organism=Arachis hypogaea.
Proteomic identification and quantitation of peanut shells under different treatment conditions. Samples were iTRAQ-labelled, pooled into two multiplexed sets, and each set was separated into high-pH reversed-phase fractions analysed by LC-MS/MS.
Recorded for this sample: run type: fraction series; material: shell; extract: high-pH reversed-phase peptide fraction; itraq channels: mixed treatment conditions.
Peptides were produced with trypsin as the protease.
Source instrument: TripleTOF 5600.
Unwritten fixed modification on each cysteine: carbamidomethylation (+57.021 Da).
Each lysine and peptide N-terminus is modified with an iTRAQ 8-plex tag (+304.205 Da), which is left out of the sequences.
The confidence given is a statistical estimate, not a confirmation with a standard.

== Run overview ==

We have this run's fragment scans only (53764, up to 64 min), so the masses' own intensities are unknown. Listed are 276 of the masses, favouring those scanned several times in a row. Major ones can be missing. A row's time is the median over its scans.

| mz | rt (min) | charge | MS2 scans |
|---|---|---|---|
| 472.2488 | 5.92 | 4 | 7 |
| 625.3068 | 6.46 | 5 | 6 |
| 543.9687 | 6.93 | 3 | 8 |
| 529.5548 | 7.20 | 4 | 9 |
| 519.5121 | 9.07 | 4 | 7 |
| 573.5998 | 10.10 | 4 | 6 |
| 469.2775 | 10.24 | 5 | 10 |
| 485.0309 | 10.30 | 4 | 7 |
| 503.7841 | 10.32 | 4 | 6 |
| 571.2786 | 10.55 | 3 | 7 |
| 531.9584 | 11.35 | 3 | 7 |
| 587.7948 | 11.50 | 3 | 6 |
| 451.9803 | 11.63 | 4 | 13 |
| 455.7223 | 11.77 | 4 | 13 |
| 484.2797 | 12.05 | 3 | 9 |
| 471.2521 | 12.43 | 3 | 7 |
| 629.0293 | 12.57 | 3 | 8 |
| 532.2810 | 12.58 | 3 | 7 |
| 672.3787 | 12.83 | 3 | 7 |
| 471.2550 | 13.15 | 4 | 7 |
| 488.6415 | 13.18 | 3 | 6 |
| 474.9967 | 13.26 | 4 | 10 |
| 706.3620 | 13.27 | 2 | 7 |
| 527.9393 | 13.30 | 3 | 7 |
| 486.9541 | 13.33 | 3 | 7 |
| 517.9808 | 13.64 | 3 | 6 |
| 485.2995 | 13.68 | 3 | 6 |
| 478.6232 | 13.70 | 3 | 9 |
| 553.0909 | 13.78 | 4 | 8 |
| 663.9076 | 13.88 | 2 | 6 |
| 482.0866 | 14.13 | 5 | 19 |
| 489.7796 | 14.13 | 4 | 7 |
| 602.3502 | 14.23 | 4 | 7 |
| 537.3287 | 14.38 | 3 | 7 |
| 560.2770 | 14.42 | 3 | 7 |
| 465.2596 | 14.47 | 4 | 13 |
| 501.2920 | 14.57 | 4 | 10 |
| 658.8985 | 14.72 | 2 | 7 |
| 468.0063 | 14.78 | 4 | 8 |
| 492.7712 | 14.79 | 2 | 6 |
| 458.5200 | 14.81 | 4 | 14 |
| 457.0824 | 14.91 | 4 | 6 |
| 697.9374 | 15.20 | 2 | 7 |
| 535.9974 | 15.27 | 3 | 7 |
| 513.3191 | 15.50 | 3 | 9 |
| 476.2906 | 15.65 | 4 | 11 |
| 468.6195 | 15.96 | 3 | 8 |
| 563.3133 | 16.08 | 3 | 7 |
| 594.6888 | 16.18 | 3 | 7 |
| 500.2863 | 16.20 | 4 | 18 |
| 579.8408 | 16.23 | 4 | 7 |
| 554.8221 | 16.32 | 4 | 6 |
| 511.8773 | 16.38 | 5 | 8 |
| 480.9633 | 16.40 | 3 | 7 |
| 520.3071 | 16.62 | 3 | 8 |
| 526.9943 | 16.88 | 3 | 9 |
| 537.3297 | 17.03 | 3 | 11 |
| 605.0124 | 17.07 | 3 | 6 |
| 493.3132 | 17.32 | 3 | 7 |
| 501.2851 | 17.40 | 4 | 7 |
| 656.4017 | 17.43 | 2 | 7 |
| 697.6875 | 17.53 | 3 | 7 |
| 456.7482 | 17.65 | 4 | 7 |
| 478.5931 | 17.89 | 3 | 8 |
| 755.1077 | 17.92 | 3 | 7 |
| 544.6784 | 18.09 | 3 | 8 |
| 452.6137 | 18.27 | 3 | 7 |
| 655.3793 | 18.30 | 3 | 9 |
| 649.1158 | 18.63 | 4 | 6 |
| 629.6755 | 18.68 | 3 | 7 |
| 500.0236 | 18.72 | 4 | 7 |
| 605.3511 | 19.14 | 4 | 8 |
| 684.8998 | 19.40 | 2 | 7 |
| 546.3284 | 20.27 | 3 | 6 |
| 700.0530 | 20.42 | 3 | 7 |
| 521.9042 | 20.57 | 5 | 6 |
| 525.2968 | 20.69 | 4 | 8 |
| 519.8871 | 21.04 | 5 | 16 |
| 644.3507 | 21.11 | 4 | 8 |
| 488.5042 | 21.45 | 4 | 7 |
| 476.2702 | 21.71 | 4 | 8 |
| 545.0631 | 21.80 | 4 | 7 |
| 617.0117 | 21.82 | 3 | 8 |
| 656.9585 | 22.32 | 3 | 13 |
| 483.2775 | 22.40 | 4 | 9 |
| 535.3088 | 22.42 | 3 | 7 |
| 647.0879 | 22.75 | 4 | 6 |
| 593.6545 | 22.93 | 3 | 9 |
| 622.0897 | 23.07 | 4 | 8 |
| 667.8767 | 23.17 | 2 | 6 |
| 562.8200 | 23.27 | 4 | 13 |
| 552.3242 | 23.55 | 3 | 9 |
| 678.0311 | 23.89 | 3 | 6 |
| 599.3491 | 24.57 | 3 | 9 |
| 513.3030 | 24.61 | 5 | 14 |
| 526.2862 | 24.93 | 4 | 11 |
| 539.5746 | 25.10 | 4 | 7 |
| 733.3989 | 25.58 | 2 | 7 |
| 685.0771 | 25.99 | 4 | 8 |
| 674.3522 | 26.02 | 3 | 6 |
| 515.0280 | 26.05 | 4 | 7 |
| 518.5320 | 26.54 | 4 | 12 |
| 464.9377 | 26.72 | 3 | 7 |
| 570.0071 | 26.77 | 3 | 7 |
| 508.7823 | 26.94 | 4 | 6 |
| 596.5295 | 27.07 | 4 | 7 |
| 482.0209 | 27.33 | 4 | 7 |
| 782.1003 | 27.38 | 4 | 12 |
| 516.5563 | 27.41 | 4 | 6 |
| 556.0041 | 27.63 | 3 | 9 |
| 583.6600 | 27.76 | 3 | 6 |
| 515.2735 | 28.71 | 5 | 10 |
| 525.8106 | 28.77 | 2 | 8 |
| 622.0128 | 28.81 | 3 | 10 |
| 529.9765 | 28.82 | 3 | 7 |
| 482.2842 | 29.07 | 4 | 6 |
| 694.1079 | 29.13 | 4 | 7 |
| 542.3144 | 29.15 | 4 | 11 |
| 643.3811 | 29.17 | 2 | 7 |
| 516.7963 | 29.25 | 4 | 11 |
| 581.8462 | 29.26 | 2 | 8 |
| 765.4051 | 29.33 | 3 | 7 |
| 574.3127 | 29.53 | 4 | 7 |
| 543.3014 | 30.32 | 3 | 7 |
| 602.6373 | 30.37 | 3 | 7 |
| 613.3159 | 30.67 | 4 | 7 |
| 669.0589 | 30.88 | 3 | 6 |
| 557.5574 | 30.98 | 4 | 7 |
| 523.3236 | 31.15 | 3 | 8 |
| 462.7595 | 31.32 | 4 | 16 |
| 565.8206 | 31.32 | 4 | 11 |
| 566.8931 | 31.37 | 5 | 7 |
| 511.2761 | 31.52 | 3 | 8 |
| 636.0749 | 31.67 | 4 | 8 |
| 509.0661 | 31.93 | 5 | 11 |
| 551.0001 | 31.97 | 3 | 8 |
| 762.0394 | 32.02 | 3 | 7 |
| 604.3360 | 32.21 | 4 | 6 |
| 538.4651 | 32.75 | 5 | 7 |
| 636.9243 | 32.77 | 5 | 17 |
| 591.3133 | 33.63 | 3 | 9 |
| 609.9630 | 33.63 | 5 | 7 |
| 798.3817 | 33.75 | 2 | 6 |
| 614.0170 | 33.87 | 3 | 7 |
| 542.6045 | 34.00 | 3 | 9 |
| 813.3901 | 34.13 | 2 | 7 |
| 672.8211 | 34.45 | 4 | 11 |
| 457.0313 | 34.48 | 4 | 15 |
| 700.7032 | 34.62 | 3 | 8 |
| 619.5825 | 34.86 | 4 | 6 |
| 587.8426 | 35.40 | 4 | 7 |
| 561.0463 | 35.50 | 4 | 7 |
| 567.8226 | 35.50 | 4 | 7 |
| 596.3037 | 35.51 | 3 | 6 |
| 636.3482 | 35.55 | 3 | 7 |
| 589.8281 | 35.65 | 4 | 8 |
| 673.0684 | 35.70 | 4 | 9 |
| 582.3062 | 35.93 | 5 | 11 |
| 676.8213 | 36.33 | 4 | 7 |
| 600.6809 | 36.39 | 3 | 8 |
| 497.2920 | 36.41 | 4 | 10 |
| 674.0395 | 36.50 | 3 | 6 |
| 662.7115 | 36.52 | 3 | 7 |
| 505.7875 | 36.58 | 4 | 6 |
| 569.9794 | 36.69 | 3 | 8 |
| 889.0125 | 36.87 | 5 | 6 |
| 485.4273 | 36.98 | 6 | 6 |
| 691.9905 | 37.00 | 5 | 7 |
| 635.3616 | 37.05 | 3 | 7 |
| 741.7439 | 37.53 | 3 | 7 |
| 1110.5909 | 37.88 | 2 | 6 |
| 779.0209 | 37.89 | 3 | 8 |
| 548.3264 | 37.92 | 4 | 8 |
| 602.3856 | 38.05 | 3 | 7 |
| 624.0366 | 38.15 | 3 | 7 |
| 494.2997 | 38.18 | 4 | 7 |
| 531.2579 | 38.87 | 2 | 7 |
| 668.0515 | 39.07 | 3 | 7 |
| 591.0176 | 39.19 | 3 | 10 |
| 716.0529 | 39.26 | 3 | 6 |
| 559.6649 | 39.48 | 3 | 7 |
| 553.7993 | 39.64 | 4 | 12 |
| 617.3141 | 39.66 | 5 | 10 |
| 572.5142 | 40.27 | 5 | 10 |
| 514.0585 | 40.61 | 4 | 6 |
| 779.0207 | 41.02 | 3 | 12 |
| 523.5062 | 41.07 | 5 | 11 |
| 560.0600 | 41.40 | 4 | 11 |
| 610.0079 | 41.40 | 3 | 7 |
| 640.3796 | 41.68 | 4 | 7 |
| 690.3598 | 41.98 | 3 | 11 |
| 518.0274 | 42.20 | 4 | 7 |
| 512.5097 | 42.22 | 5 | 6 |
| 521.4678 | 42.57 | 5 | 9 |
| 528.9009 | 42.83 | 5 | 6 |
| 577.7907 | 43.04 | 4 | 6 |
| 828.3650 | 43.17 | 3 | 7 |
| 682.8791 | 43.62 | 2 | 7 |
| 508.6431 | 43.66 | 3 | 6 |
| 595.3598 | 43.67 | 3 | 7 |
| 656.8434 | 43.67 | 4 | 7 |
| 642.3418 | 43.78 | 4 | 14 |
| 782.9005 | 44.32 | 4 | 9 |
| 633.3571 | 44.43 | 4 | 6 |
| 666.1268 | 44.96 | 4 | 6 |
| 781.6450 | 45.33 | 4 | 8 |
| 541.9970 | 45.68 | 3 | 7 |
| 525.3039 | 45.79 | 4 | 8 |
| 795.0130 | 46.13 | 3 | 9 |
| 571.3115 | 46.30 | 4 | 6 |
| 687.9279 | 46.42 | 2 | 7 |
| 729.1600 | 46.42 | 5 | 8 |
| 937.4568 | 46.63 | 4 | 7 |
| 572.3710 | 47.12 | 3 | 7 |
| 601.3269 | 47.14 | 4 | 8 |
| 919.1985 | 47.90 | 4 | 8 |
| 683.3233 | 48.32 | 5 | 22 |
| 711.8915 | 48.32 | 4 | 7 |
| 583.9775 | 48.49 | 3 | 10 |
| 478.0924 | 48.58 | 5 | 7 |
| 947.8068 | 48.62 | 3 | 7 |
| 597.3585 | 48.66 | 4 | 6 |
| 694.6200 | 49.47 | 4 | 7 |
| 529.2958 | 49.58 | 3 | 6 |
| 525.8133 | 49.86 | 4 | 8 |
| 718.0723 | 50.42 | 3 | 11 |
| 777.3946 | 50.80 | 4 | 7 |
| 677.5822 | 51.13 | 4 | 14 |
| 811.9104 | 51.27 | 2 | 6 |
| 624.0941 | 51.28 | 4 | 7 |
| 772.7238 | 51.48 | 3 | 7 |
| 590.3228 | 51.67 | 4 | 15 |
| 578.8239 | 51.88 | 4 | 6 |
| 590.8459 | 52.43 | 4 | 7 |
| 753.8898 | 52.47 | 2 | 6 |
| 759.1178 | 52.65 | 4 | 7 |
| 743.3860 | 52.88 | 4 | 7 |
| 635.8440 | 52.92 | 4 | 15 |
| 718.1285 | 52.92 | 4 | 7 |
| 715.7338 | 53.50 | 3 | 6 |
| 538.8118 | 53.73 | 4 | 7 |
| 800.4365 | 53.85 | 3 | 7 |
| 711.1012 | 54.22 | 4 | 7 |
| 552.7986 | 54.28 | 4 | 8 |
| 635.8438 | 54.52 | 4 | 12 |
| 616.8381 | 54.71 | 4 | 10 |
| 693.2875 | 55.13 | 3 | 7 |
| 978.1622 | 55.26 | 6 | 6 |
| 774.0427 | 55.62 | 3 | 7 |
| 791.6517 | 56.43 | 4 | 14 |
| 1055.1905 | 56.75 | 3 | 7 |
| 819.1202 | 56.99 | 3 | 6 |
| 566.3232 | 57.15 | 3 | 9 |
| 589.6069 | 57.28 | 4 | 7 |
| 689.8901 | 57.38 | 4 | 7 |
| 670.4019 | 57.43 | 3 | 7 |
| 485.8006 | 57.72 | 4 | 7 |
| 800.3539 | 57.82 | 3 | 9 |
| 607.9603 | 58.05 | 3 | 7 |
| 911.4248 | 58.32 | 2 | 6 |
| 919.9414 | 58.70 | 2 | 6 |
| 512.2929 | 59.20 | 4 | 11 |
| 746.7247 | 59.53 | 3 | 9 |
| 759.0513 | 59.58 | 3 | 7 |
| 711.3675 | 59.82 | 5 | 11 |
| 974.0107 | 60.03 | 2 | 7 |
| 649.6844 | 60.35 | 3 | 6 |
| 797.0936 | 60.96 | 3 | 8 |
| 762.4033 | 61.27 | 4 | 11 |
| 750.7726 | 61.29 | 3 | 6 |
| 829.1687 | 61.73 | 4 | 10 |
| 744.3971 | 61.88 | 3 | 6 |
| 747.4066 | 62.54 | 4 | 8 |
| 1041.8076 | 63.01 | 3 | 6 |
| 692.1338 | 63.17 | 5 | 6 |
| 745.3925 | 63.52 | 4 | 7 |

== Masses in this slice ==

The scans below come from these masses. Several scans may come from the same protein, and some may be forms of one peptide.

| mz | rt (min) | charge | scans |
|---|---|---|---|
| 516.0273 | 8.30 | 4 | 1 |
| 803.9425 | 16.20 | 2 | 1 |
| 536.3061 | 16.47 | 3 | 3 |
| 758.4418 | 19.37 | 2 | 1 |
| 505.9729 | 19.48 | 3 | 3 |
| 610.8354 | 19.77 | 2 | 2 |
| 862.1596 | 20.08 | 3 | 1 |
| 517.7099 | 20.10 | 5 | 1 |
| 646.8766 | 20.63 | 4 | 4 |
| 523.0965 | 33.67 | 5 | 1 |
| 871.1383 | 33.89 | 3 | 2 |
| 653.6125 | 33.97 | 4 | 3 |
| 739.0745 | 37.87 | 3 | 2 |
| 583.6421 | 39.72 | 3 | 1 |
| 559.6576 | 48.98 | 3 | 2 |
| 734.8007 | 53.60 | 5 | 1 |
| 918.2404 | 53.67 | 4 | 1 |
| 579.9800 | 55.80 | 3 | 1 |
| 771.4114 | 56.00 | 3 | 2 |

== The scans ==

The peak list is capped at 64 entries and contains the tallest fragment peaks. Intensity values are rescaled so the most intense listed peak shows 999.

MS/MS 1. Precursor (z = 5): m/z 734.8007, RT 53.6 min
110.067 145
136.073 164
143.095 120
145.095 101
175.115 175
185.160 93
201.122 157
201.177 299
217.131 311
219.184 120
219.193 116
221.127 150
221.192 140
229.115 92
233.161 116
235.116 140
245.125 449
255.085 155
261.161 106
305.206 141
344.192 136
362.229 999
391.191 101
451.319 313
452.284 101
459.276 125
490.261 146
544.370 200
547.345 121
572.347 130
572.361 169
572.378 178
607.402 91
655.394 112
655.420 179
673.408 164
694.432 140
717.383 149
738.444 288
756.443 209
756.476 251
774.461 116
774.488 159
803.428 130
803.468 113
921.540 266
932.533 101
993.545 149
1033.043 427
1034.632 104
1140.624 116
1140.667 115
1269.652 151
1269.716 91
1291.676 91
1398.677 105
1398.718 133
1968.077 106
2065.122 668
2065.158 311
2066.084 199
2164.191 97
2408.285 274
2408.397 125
Proposed peptides:
1. GPITTFIVEPFVPHKEEFYLNIVSER: 99%
From: ATP citrate synthase (Ahy_A05g025243, A0A445D8E6)
Annotated peaks: 175.115 y1 | 391.191 y3 | 490.261 y4 | 717.383 y6 | 993.545 y8 | 1140.624 y9 | 1269.652 y10 | 1398.677 y11 | 1968.077 y13 | 2065.122 y14 | 1033.043 y14 2+ | 2164.191 y15 | 2408.285 y17 | 803.428 y17 3+ | 362.229 b1 | 572.378 b3 | 673.408 b4 | 774.461 b5 | 921.540 b6 | 1034.632 b7 | 655.420 b4-H2O | 756.443 b5-H2O | 544.370 a3 | 201.122 int. VE-CO | 229.115 int. VE | 261.161 int. FI

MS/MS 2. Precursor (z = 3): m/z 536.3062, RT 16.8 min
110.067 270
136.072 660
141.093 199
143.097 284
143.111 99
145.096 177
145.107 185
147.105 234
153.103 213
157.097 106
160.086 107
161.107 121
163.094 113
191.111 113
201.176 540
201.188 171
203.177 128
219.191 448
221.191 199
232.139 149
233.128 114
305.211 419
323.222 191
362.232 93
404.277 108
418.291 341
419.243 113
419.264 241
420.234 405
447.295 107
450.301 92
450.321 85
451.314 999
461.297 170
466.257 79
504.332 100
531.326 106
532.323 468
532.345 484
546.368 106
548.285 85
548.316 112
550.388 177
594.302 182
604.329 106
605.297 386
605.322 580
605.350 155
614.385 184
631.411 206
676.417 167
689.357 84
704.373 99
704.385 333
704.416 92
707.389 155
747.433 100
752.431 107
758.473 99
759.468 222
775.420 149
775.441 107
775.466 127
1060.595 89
Proposed peptides:
1. NEGVAAFYK: 99%
From: Mitochondrial dicarboxylate/tricarboxylate transporter DTC (Ahy_B10g106520, A0A444XBQ4)
Annotated peaks: 451.314 y1 | 614.385 y2 | 605.322 b3 | 704.385 b4 | 775.420 b5 | 747.433 a5 | 305.211 intact tag

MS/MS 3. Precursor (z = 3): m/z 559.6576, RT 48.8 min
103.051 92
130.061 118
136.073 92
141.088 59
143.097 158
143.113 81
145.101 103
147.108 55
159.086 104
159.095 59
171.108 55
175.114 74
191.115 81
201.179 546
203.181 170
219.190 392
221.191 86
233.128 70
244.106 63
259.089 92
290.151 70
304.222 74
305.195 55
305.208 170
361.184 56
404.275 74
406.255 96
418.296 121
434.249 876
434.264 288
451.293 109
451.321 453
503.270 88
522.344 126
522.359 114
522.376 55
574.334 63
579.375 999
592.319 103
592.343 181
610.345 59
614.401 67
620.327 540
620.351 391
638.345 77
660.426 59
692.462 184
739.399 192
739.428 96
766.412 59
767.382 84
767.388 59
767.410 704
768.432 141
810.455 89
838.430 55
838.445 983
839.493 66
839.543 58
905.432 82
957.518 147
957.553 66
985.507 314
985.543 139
Proposed peptides:
1. EWFAFLGAK: 99%
From: SSD domain-containing protein (Ahy_B07g088955, A0A444YG35)
Annotated peaks: 451.321 y1 | 522.359 y2 | 579.375 y3 | 692.462 y4 | 839.543 y5 | 434.249 b1 | 620.327 b2 | 767.410 b3 | 838.445 b4 | 985.507 b5 | 406.255 a1 | 592.343 a2 | 739.399 a3 | 957.518 a5 | 159.095 imm(W)

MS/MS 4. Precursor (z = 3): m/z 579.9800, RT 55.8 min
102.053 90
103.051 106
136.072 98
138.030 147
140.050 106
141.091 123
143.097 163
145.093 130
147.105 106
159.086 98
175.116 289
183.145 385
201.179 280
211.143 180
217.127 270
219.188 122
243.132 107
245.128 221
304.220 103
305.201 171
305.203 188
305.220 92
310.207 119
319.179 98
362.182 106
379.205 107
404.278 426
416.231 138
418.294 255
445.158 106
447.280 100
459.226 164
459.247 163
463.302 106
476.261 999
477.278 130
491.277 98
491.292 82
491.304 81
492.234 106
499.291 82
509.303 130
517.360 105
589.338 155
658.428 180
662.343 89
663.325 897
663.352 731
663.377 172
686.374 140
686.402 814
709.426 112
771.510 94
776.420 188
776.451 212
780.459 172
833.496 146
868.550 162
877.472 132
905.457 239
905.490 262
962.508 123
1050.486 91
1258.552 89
Proposed peptides:
1. WGDIEFPLPFGR: 99%
From: ATP citrate synthase (Ahy_A05g025243, A0A445D8E6)
Annotated peaks: 175.116 y1 | 379.205 y3 | 476.261 y4 | 589.338 y5 | 686.402 y6 | 962.508 y8 | 491.292 b1 | 663.352 b3 | 776.420 b4 | 905.457 b5 | 362.182 y3-NH3 | 463.302 a1 | 877.472 a5

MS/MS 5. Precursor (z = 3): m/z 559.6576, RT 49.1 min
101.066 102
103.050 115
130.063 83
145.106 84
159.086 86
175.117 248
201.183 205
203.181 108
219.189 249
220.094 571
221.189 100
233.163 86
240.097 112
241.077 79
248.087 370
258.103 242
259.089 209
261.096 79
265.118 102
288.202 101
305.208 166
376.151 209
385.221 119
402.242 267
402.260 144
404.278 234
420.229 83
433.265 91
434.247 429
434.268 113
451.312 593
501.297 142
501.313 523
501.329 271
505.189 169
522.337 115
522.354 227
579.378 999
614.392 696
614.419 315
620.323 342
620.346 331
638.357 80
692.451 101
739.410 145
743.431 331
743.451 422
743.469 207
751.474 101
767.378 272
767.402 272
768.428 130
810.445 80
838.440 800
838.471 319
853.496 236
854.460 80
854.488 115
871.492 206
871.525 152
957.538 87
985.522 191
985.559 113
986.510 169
Same precursor as scan 3 and at about the same time. Shared peaks include that scan's b2, b3, b4, b5, y1, y2, y3 and y4.
Proposed peptides:
1. EWFAFLGAK: 99%
From: SSD domain-containing protein (Ahy_B07g088955, A0A444YG35)
Annotated peaks: 451.312 y1 | 522.354 y2 | 579.378 y3 | 692.451 y4 | 434.247 b1 | 620.323 b2 | 767.402 b3 | 838.440 b4 | 985.522 b5 | 739.410 a3 | 810.445 a4

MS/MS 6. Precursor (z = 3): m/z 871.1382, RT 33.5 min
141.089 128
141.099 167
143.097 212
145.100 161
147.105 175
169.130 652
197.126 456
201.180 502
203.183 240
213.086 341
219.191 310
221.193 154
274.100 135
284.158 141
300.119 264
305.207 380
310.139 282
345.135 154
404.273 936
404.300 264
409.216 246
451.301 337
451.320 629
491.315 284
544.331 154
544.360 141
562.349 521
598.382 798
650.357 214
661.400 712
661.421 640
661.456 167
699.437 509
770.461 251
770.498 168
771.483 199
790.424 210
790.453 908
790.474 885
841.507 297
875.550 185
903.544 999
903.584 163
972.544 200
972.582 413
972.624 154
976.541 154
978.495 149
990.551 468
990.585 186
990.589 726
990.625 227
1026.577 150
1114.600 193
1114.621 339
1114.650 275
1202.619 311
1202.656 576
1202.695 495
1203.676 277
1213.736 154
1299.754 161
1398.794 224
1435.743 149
Proposed peptides:
1. VSAVEISPDPVVSGEAATFK: 99%
From: MD-2-related lipid-recognition domain-containing protein (Ahy_A03g015757, A0A445E1E3)
Annotated peaks: 451.320 y1 | 598.382 y2 | 699.437 y3 | 770.461 y4 | 841.507 y5 | 1114.600 y8 | 404.273 b1 | 491.315 b2 | 562.349 b3 | 661.421 b4 | 790.453 b5 | 903.544 b6 | 990.585 b7 | 1202.656 b9 | 1398.794 b11 | 544.331 b3-H2O | 972.582 b7-H2O | 875.550 a6 | 300.119 int. SPD | 310.139 int. PDP

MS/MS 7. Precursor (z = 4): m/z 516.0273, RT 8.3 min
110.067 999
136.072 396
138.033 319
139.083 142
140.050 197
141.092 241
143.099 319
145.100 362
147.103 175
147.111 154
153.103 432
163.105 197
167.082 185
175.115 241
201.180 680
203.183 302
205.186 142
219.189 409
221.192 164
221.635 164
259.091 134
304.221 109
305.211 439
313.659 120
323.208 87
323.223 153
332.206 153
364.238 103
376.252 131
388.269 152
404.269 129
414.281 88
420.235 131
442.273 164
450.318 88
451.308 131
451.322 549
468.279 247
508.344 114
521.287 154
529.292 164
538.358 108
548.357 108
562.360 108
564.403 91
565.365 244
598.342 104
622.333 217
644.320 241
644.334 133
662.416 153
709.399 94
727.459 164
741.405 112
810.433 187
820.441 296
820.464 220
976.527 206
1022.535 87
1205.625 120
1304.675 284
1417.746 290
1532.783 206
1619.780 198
Proposed peptides:
1. HSDLVNDRPTTAQFR: 99%
From: SSD domain-containing protein (Ahy_B07g088955, A0A444YG35)
Annotated peaks: 521.287 y4 | 622.333 y5 | 820.441 y7 | 976.527 y8 | 1205.625 y10 | 1304.675 y11 | 1417.746 y12 | 1532.783 y13 | 442.273 b1 | 644.334 b3 | 644.320 y11-NH3 2+ | 313.659 b3-H2O 2+ | 414.281 a1 | 305.211 intact tag

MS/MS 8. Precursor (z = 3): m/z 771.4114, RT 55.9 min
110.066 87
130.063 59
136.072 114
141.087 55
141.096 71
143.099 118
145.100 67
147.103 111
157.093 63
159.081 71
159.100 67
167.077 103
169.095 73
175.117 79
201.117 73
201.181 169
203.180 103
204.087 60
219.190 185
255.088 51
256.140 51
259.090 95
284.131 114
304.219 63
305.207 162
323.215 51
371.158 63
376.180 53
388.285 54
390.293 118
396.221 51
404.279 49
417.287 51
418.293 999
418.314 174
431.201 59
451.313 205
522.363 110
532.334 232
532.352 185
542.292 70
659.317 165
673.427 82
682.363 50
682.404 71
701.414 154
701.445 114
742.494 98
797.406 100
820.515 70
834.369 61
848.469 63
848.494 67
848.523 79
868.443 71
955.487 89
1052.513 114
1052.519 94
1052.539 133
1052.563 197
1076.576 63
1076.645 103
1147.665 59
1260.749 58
Proposed peptides:
1. LPWFLDALPSADCAK: 99%
From: SSD domain-containing protein (Ahy_B07g088955, A0A444YG35)
Annotated peaks: 451.313 y1 | 522.363 y2 | 797.406 y4 | 868.443 y5 | 955.487 y6 | 1052.539 y7 | 418.293 b1 | 848.494 b4 | 1147.665 b7 | 1260.749 b8 | 673.427 a3 | 371.158 int. PSAD | 659.317 int. PWFLD

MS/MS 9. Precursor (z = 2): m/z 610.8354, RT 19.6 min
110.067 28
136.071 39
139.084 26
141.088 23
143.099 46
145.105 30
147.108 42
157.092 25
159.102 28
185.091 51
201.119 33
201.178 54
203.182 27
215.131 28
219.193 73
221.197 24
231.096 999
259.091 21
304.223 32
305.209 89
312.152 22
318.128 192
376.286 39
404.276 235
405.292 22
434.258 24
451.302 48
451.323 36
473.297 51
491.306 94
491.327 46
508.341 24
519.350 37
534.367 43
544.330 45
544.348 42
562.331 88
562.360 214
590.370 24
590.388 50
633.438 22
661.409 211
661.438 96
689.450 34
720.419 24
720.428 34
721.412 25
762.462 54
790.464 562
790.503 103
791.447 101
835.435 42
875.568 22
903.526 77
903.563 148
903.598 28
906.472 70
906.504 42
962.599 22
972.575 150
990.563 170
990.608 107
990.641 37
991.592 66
Relative to scan 6, this peptide measures about 1390.74 Da lighter. The peaks in common include scan 6's b1, b2, b3, b4, b5, b6 and b7.
Proposed peptides:
1. VSAVEISPD: 99%
From: MD-2-related lipid-recognition domain-containing protein (Ahy_A03g015757, A0A445E1E3)
Annotated peaks: 231.096 y2 | 318.128 y3 | 404.276 b1 | 491.306 b2 | 562.360 b3 | 661.409 b4 | 790.464 b5 | 903.563 b6 | 990.563 b7 | 473.297 b2-H2O | 544.348 b3-H2O | 972.575 b7-H2O | 376.286 a1 | 762.462 a5 | 185.091 int. SP | 305.209 intact tag

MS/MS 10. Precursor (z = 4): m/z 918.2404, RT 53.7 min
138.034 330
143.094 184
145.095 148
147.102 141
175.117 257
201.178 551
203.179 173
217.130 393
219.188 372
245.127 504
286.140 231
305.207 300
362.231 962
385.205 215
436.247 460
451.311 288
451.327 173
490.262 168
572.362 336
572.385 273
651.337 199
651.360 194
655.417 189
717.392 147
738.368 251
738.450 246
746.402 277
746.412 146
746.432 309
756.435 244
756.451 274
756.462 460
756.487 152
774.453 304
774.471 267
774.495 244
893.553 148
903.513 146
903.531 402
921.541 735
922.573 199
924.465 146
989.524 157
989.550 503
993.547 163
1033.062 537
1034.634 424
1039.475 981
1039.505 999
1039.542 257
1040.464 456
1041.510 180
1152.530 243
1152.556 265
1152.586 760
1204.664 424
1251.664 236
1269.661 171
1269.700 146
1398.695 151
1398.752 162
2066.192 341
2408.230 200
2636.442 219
Same neutral mass as scan 1, in a different charge state and at about the same time. Recurring here: that scan's b7, y1, y4, y6, y8, y10, y11 and y14 2+.
Proposed peptides:
1. GPITTFIVEPFVPHKEEFYLNIVSER: 99%
From: ATP citrate synthase (Ahy_A05g025243, A0A445D8E6)
Annotated peaks: 175.117 y1 | 490.262 y4 | 717.392 y6 | 993.547 y8 | 1269.661 y10 | 1398.695 y11 | 1033.062 y14 2+ | 1204.664 y17 2+ | 2636.442 y19 | 362.231 b1 | 572.362 b3 | 774.471 b5 | 921.541 b6 | 1034.634 b7 | 1251.664 y10-H2O | 655.417 b4-H2O | 756.451 b5-H2O | 903.531 b6-H2O

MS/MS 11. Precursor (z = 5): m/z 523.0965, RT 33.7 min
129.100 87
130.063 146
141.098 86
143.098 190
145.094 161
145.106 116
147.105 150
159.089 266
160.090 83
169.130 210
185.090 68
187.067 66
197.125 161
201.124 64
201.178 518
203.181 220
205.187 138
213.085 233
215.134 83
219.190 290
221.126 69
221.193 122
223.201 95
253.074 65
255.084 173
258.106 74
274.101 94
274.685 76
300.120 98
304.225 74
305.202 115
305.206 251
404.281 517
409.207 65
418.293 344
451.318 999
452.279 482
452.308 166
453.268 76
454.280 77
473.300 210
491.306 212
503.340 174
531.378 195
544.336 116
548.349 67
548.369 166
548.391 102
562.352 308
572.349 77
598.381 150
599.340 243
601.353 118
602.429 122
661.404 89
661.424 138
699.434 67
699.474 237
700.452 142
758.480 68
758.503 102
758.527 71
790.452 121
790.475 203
The same neutral mass as scan 6, in a different charge state and at about the same time. Recurring here: scan 6's b1, b2, b3, b4, b5, y1, y2 and y3.
Proposed peptides:
1. VSAVEISPDPVVSGEAATFK: 90%
From: MD-2-related lipid-recognition domain-containing protein (Ahy_A03g015757, A0A445E1E3)
Annotated peaks: 451.318 y1 | 598.381 y2 | 699.434 y3 | 404.281 b1 | 491.306 b2 | 562.352 b3 | 661.424 b4 | 790.452 b5 | 473.300 b2-H2O | 544.336 b3-H2O | 258.106 int. GEA | 274.101 int. SGE | 300.120 int. SPD | 409.207 int. PDPV

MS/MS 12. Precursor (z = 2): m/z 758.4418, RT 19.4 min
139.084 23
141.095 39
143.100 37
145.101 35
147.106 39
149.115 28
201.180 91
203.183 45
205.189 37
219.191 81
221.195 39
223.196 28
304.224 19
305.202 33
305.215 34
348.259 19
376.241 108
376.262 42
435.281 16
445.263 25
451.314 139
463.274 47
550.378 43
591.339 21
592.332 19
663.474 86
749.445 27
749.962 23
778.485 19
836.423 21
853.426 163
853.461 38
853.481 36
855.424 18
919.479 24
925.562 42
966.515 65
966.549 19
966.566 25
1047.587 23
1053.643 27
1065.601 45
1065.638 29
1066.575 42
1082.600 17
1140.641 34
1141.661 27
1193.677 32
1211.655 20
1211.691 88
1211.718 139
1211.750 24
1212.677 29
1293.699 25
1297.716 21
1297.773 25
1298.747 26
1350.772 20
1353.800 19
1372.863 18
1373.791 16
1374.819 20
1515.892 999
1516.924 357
Proposed peptides:
1. ASQFDLVK: 99%
From: N-acyl-aliphatic-L-amino acid amidohydrolase (Ahy_A04g018980, A0A445DF26)
Annotated peaks: 451.314 y1 | 550.378 y2 | 663.474 y3 | 778.485 y4 | 925.562 y5 | 1053.643 y6 | 1140.641 y7 | 376.241 b1 | 463.274 b2 | 591.339 b3 | 853.426 b5 | 966.515 b6 | 1065.601 b7 | 445.263 b2-H2O | 836.423 b5-NH3 | 1047.587 b7-H2O | 348.259 a1 | 435.281 a2 | 749.445 precursor-H2O 2+ | 1515.892 precursor

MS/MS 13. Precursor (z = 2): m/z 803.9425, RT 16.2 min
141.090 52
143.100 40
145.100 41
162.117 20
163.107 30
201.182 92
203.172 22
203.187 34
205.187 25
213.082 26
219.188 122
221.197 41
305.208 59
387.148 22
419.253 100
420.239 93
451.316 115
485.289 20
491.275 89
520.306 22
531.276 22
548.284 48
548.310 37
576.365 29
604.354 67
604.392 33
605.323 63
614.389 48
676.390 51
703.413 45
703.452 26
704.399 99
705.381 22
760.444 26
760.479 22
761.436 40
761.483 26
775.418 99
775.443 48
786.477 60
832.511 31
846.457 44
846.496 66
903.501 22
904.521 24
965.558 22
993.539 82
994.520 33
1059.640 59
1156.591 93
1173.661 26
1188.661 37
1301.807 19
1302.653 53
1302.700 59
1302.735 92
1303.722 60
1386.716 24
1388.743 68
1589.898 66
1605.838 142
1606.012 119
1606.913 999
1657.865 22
The same neutral mass as scan 2, at another charge. Shared peaks include that scan's b3, b4, b5, y1 and y2.
Proposed peptides:
1. NEGVAAFYK: 99%
From: Mitochondrial dicarboxylate/tricarboxylate transporter DTC (Ahy_B10g106520, A0A444XBQ4)
Annotated peaks: 451.316 y1 | 614.389 y2 | 761.436 y3 | 1188.661 y8 | 419.253 b1 | 605.323 b3 | 704.399 b4 | 775.418 b5 | 846.457 b6 | 993.539 b7 | 1156.591 b8 | 531.276 b2-NH3 | 520.306 a2 | 676.390 a4

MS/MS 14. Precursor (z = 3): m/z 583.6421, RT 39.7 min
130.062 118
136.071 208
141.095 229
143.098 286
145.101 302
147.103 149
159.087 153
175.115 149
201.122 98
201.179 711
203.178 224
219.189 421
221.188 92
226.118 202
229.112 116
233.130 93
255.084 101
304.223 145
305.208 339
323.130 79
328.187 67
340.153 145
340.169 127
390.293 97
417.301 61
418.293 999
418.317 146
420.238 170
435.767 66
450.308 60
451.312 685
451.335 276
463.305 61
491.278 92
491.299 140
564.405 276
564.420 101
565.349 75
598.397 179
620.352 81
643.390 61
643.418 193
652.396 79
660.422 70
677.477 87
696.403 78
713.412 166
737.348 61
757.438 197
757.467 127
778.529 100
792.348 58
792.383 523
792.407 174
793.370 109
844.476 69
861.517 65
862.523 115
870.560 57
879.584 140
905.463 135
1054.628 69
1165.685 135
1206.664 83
Proposed peptides:
1. WEGDIMDFK: 99%
From: ABC transporter domain-containing protein (Ahy_A08g039361, A0A445BWK1)
Annotated peaks: 451.312 y1 | 598.397 y2 | 713.412 y3 | 491.299 b1 | 792.383 b4 | 905.463 b5 | 463.305 a1

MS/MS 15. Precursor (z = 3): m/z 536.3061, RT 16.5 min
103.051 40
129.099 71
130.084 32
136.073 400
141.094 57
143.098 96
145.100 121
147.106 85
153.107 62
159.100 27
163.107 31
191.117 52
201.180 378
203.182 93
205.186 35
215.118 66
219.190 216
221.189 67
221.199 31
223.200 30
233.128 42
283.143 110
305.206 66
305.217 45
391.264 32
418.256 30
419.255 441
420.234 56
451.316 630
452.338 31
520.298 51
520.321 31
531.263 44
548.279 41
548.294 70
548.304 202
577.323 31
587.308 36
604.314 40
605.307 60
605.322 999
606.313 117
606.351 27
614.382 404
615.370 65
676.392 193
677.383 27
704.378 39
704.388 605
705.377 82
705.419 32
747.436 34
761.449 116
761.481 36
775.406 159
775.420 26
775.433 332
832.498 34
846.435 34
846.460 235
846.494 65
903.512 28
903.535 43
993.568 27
Same precursor as scan 2 and at about the same time. Recurring here: that scan's b3, b4, b5, y1 and y2.
Proposed peptides:
1. NEGVAAFYK: 99%
From: Mitochondrial dicarboxylate/tricarboxylate transporter DTC (Ahy_B10g106520, A0A444XBQ4)
Annotated peaks: 451.316 y1 | 614.382 y2 | 761.449 y3 | 832.498 y4 | 903.535 y5 | 419.255 b1 | 548.294 b2 | 605.322 b3 | 704.388 b4 | 775.420 b5 | 846.460 b6 | 531.263 b2-NH3 | 587.308 b3-H2O | 391.264 a1 | 520.298 a2 | 577.323 a3 | 676.392 a4

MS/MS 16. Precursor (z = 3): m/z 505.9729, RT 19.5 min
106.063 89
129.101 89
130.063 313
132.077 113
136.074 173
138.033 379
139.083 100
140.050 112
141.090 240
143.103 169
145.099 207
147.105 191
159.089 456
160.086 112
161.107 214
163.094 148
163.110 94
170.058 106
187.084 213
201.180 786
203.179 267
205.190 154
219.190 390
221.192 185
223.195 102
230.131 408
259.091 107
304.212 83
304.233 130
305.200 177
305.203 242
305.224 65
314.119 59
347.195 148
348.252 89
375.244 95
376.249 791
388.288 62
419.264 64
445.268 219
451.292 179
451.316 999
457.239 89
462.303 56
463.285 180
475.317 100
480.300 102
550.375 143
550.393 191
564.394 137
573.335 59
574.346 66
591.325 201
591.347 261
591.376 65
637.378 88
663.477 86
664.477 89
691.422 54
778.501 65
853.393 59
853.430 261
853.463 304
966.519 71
The same neutral mass as scan 12, in a different charge state and at about the same time. Shared peaks include that scan's b1, b2, b3, b5, b6, y1, y3 and y4.
Proposed peptides:
1. ASQFDLVK: 99%
From: N-acyl-aliphatic-L-amino acid amidohydrolase (Ahy_A04g018980, A0A445DF26)
Annotated peaks: 451.316 y1 | 550.393 y2 | 663.477 y3 | 778.501 y4 | 376.249 b1 | 463.285 b2 | 591.347 b3 | 853.430 b5 | 966.519 b6 | 445.268 b2-H2O | 573.335 b3-H2O | 348.252 a1

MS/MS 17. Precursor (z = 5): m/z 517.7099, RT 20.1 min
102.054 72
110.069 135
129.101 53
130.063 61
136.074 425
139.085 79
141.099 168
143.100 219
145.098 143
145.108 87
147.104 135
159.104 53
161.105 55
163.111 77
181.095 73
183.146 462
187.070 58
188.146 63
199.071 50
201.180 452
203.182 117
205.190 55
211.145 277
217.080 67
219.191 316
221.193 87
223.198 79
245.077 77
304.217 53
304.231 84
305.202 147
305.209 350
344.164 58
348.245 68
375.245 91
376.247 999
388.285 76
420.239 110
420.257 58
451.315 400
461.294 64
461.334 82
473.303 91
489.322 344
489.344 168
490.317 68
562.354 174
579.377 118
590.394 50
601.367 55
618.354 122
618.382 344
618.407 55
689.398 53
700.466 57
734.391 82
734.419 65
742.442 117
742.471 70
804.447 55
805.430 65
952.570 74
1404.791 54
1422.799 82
Proposed peptides:
1. AIEAN(deam)EGKPLPLYQK: 85%
2. AIEANEGKPLPLYQK selected as M+1: 10%
The 1 Da shift has two readings: isotope or deamidation.
From: Mitochondrial dicarboxylate/tricarboxylate transporter DTC (Ahy_B10g106520, A0A444XBQ4)
Annotated peaks for the first candidate: 451.315 y1 | 579.377 y2 | 742.442 y3 | 952.570 y5 | 376.247 b1 | 618.382 b3 | 804.447 b5 | 1422.799 b8 | 562.354 y2-NH3 | 1404.791 b8-H2O | 461.334 a2 | 700.466 int. GKPL | 102.054 imm(E) | 136.074 imm(Y) | 305.209 intact tag

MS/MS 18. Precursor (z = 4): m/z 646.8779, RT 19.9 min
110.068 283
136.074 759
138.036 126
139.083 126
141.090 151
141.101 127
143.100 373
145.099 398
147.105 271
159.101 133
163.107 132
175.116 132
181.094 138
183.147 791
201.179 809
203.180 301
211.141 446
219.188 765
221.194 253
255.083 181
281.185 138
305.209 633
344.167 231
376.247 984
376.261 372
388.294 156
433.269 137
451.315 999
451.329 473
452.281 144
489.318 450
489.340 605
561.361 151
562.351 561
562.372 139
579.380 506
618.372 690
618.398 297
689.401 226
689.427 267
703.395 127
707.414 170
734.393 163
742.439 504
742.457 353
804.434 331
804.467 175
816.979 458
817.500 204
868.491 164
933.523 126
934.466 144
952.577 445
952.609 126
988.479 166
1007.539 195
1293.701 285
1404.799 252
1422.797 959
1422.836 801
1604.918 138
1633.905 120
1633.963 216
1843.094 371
Same neutral mass as scan 17, at another charge and at about the same time. Shared peaks include that scan's b1, b3, b5, b8, y1, y2, y3 and y5.
Proposed peptides:
1. AIEAN(deam)EGKPLPLYQK: 98%
From: Mitochondrial dicarboxylate/tricarboxylate transporter DTC (Ahy_B10g106520, A0A444XBQ4)
Annotated peaks: 451.315 y1 | 579.380 y2 | 742.439 y3 | 952.577 y5 | 376.247 b1 | 489.340 b2 | 618.372 b3 | 689.401 b4 | 804.434 b5 | 1422.797 b8 | 816.979 b10 2+ | 1843.094 b12 | 561.361 y2-H2O | 562.351 y2-NH3 | 1404.799 b8-H2O | 703.395 b8-NH3 2+ | 183.147 int. PL-CO | 211.141 int. PL | 734.393 int. N(deam)EGK | 136.074 imm(Y) | 305.209 intact tag

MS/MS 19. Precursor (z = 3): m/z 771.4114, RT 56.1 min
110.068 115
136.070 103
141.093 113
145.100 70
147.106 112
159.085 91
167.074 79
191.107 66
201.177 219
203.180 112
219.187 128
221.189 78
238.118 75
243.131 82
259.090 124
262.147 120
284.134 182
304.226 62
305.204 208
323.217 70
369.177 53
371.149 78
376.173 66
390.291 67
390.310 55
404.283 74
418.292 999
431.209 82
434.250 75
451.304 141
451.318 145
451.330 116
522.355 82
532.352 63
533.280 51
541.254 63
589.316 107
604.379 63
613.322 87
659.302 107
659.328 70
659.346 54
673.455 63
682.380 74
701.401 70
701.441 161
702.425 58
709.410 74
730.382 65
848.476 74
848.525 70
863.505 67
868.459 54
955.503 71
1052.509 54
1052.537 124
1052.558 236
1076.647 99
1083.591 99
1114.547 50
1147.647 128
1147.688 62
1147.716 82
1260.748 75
The same precursor as scan 8 and at about the same time. Shared peaks include scan 8's b1, b7, b8, y1, y2, y5 and y7.
Proposed peptides:
1. LPWFLDALPSADCAK: 99%
From: SSD domain-containing protein (Ahy_B07g088955, A0A444YG35)
Annotated peaks: 451.318 y1 | 522.355 y2 | 682.380 y3 | 868.459 y5 | 1052.537 y7 | 418.292 b1 | 701.441 b3 | 1147.647 b7 | 1260.748 b8 | 431.209 int. PWF

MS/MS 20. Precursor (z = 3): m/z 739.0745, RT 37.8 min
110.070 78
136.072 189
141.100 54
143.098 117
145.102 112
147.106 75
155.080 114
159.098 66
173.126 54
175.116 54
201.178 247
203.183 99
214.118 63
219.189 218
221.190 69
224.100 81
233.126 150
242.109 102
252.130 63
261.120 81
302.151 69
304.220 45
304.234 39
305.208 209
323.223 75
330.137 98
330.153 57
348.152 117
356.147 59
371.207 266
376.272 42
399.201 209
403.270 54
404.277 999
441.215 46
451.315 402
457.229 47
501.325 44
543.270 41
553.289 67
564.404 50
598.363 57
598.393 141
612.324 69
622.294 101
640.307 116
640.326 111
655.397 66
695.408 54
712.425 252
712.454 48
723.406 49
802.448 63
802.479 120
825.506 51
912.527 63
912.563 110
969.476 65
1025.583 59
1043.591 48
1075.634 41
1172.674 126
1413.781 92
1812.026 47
Proposed peptides:
1. VPPGFPGSPYSINFK: 99%
From: SSD domain-containing protein (Ahy_B07g088955, A0A444YG35)
Annotated peaks: 451.315 y1 | 712.425 y3 | 825.506 y4 | 912.563 y5 | 1172.674 y7 | 1413.781 y10 | 404.277 b1 | 501.325 b2 | 598.393 b3 | 655.397 b4 | 802.479 b5 | 1043.591 b8 | 695.408 y3-NH3 | 1025.583 b8-H2O | 302.151 int. PGF | 399.201 int. PPGF

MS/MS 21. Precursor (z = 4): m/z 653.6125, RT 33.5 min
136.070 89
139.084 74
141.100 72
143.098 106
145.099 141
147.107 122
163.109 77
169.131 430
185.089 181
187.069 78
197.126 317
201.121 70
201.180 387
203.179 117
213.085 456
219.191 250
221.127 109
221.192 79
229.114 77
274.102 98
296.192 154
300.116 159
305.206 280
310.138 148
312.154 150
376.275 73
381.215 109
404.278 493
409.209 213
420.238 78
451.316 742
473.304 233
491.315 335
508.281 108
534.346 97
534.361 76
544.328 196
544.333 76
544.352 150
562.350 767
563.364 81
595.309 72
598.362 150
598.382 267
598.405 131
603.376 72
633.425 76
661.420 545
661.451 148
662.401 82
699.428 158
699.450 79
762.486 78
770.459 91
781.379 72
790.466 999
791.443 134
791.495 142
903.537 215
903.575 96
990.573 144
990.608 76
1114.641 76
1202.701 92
Same neutral mass as scan 11, in a different charge state and at about the same time. Shared peaks include that scan's b1, b2, b3, b4, b5, y1, y2 and y3.
Proposed peptides:
1. VSAVEISPDPVVSGEAATFK: 99%
From: MD-2-related lipid-recognition domain-containing protein (Ahy_A03g015757, A0A445E1E3)
Annotated peaks: 451.316 y1 | 598.382 y2 | 699.428 y3 | 770.459 y4 | 404.278 b1 | 491.315 b2 | 562.350 b3 | 661.420 b4 | 790.466 b5 | 903.537 b6 | 990.573 b7 | 473.304 b2-H2O | 544.333 b3-H2O | 534.361 a3 | 633.425 a4 | 187.069 int. GE | 197.126 int. PV | 201.121 int. IS | 213.085 int. PD | 274.102 int. SGE | 300.116 int. SPD | 310.138 int. PDP | 312.154 int. DPV | 409.209 int. PDPV | 595.309 int. PDPVVS

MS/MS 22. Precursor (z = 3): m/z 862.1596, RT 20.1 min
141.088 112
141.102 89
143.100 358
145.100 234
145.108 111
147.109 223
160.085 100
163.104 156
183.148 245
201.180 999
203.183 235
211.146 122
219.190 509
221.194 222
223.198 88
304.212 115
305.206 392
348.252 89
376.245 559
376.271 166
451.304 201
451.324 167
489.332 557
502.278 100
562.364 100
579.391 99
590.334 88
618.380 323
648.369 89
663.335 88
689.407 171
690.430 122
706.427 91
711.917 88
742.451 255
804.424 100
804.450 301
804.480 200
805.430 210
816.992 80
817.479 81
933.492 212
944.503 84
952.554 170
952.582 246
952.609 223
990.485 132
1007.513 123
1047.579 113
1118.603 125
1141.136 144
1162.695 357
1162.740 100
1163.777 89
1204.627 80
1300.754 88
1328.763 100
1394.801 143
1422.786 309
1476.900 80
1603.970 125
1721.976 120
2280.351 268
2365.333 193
Same neutral mass as scan 18, in a different charge state and at about the same time. Shared peaks include that scan's b4, b5, b8, b10 2+, y1, y2, y3 and y5.
Proposed peptides:
1. AIEAN(deam)EGKPLPLYQK: 99%
From: Mitochondrial dicarboxylate/tricarboxylate transporter DTC (Ahy_B10g106520, A0A444XBQ4)
Annotated peaks: 451.324 y1 | 579.391 y2 | 742.451 y3 | 952.582 y5 | 1162.695 y7 | 376.245 b1 | 489.332 b2 | 618.380 b3 | 689.407 b4 | 804.450 b5 | 933.492 b6 | 1422.786 b8 | 711.917 b8 2+ | 816.992 b10 2+ | 562.364 y2-NH3 | 348.252 a1

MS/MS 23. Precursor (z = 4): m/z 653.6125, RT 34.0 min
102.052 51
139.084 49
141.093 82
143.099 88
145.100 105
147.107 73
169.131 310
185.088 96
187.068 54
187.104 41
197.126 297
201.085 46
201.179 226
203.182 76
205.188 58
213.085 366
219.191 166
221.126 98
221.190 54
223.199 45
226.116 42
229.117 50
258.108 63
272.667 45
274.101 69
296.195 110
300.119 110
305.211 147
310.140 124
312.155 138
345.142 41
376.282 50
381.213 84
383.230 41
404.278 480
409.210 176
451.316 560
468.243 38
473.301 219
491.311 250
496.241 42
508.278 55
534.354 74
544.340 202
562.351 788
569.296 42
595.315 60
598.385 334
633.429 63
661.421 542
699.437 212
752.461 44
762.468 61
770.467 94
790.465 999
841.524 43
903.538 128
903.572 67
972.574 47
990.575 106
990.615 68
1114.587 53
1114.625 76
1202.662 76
The same precursor as scan 21 and at about the same time. Recurring here: scan 21's b4, b5, b6, b7, y1, y2, y3 and y4.
Proposed peptides:
1. VSAVEISPDPVVSGEAATFK: 99%
From: MD-2-related lipid-recognition domain-containing protein (Ahy_A03g015757, A0A445E1E3)
Annotated peaks: 451.316 y1 | 598.385 y2 | 699.437 y3 | 770.467 y4 | 841.524 y5 | 1114.587 y8 | 404.278 b1 | 491.311 b2 | 562.351 b3 | 661.421 b4 | 790.465 b5 | 903.538 b6 | 990.575 b7 | 1202.662 b9 | 752.461 y4-H2O | 473.301 b2-H2O | 544.340 b3-H2O | 972.574 b7-H2O | 376.282 a1 | 534.354 a3 | 762.468 a5 | 201.085 int. EA | 213.085 int. PD | 229.117 int. VE | 258.108 int. GEA | 274.101 int. SGE | 296.195 int. PVV | 300.119 int. SPD | 310.140 int. PDP | 312.155 int. DPV | 345.142 int. SGEA | 383.230 int. PVVS | 409.210 int. PDPV | 508.278 int. PDPVV | 569.296 int. PVVSGE | 305.211 intact tag

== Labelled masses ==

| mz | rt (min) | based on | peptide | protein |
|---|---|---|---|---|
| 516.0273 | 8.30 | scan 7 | HSDLVNDRPTTAQFR | SSD domain-containing protein (A0A444YG35) |
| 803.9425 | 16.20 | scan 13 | NEGVAAFYK | Mitochondrial dicarboxylate/tricarboxylate transporter DTC (A0A444XBQ4) |
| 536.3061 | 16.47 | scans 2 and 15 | NEGVAAFYK | Mitochondrial dicarboxylate/tricarboxylate transporter DTC (A0A444XBQ4) |
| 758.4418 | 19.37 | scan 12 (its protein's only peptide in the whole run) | ASQFDLVK | N-acyl-aliphatic-L-amino acid amidohydrolase (A0A445DF26) (rests on one peptide) |
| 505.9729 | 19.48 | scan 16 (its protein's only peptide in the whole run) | ASQFDLVK | N-acyl-aliphatic-L-amino acid amidohydrolase (A0A445DF26) (rests on one peptide) |
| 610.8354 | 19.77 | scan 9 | VSAVEISPD | MD-2-related lipid-recognition domain-containing protein (A0A445E1E3) |
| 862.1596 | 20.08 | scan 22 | AIEAN(deam)EGKPLPLYQK | Mitochondrial dicarboxylate/tricarboxylate transporter DTC (A0A444XBQ4) |
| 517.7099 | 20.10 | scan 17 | AIEAN(deam)EGKPLPLYQK | Mitochondrial dicarboxylate/tricarboxylate transporter DTC (A0A444XBQ4) |
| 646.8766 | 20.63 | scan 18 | AIEAN(deam)EGKPLPLYQK | Mitochondrial dicarboxylate/tricarboxylate transporter DTC (A0A444XBQ4) |
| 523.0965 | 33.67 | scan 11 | VSAVEISPDPVVSGEAATFK | MD-2-related lipid-recognition domain-containing protein (A0A445E1E3) |
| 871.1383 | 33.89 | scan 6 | VSAVEISPDPVVSGEAATFK | MD-2-related lipid-recognition domain-containing protein (A0A445E1E3) |
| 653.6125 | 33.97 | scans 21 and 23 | VSAVEISPDPVVSGEAATFK | MD-2-related lipid-recognition domain-containing protein (A0A445E1E3) |
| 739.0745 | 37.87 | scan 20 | VPPGFPGSPYSINFK | SSD domain-containing protein (A0A444YG35) |
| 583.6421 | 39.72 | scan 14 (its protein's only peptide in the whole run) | WEGDIMDFK | ABC transporter domain-containing protein (A0A445BWK1) (rests on one peptide) |
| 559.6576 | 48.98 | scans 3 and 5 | EWFAFLGAK | SSD domain-containing protein (A0A444YG35) |
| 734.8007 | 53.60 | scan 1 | GPITTFIVEPFVPHKEEFYLNIVSER | ATP citrate synthase (A0A445D8E6) |
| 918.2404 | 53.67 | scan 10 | GPITTFIVEPFVPHKEEFYLNIVSER | ATP citrate synthase (A0A445D8E6) |
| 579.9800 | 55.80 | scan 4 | WGDIEFPLPFGR | ATP citrate synthase (A0A445D8E6) |
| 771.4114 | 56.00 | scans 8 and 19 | LPWFLDALPSADCAK | SSD domain-containing protein (A0A444YG35) |

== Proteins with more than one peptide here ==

- Scans 1, 4 and 10: 2 peptides of ATP citrate synthase (Ahy_A05g025243, A0A445D8E6). These scans cover residues 109-134 and 239-250 of its 432 residues.
- Scans 2, 13, 15, 17, 18 and 22: 2 peptides of Mitochondrial dicarboxylate/tricarboxylate transporter DTC (Ahy_B10g106520, A0A444XBQ4). These scans cover residues 63-71 and 98-112 of its 302 residues.
- Scans 3, 5, 7, 8, 19 and 20: 4 peptides of SSD domain-containing protein (Ahy_B07g088955, A0A444YG35). These scans cover residues 196-219, 995-1009 and 1012-1026 of its 1277 residues.
- Scans 6, 9, 11, 21 and 23: 2 peptides of MD-2-related lipid-recognition domain-containing protein (Ahy_A03g015757, A0A445E1E3). These scans cover residues 41-60 of its 173 residues.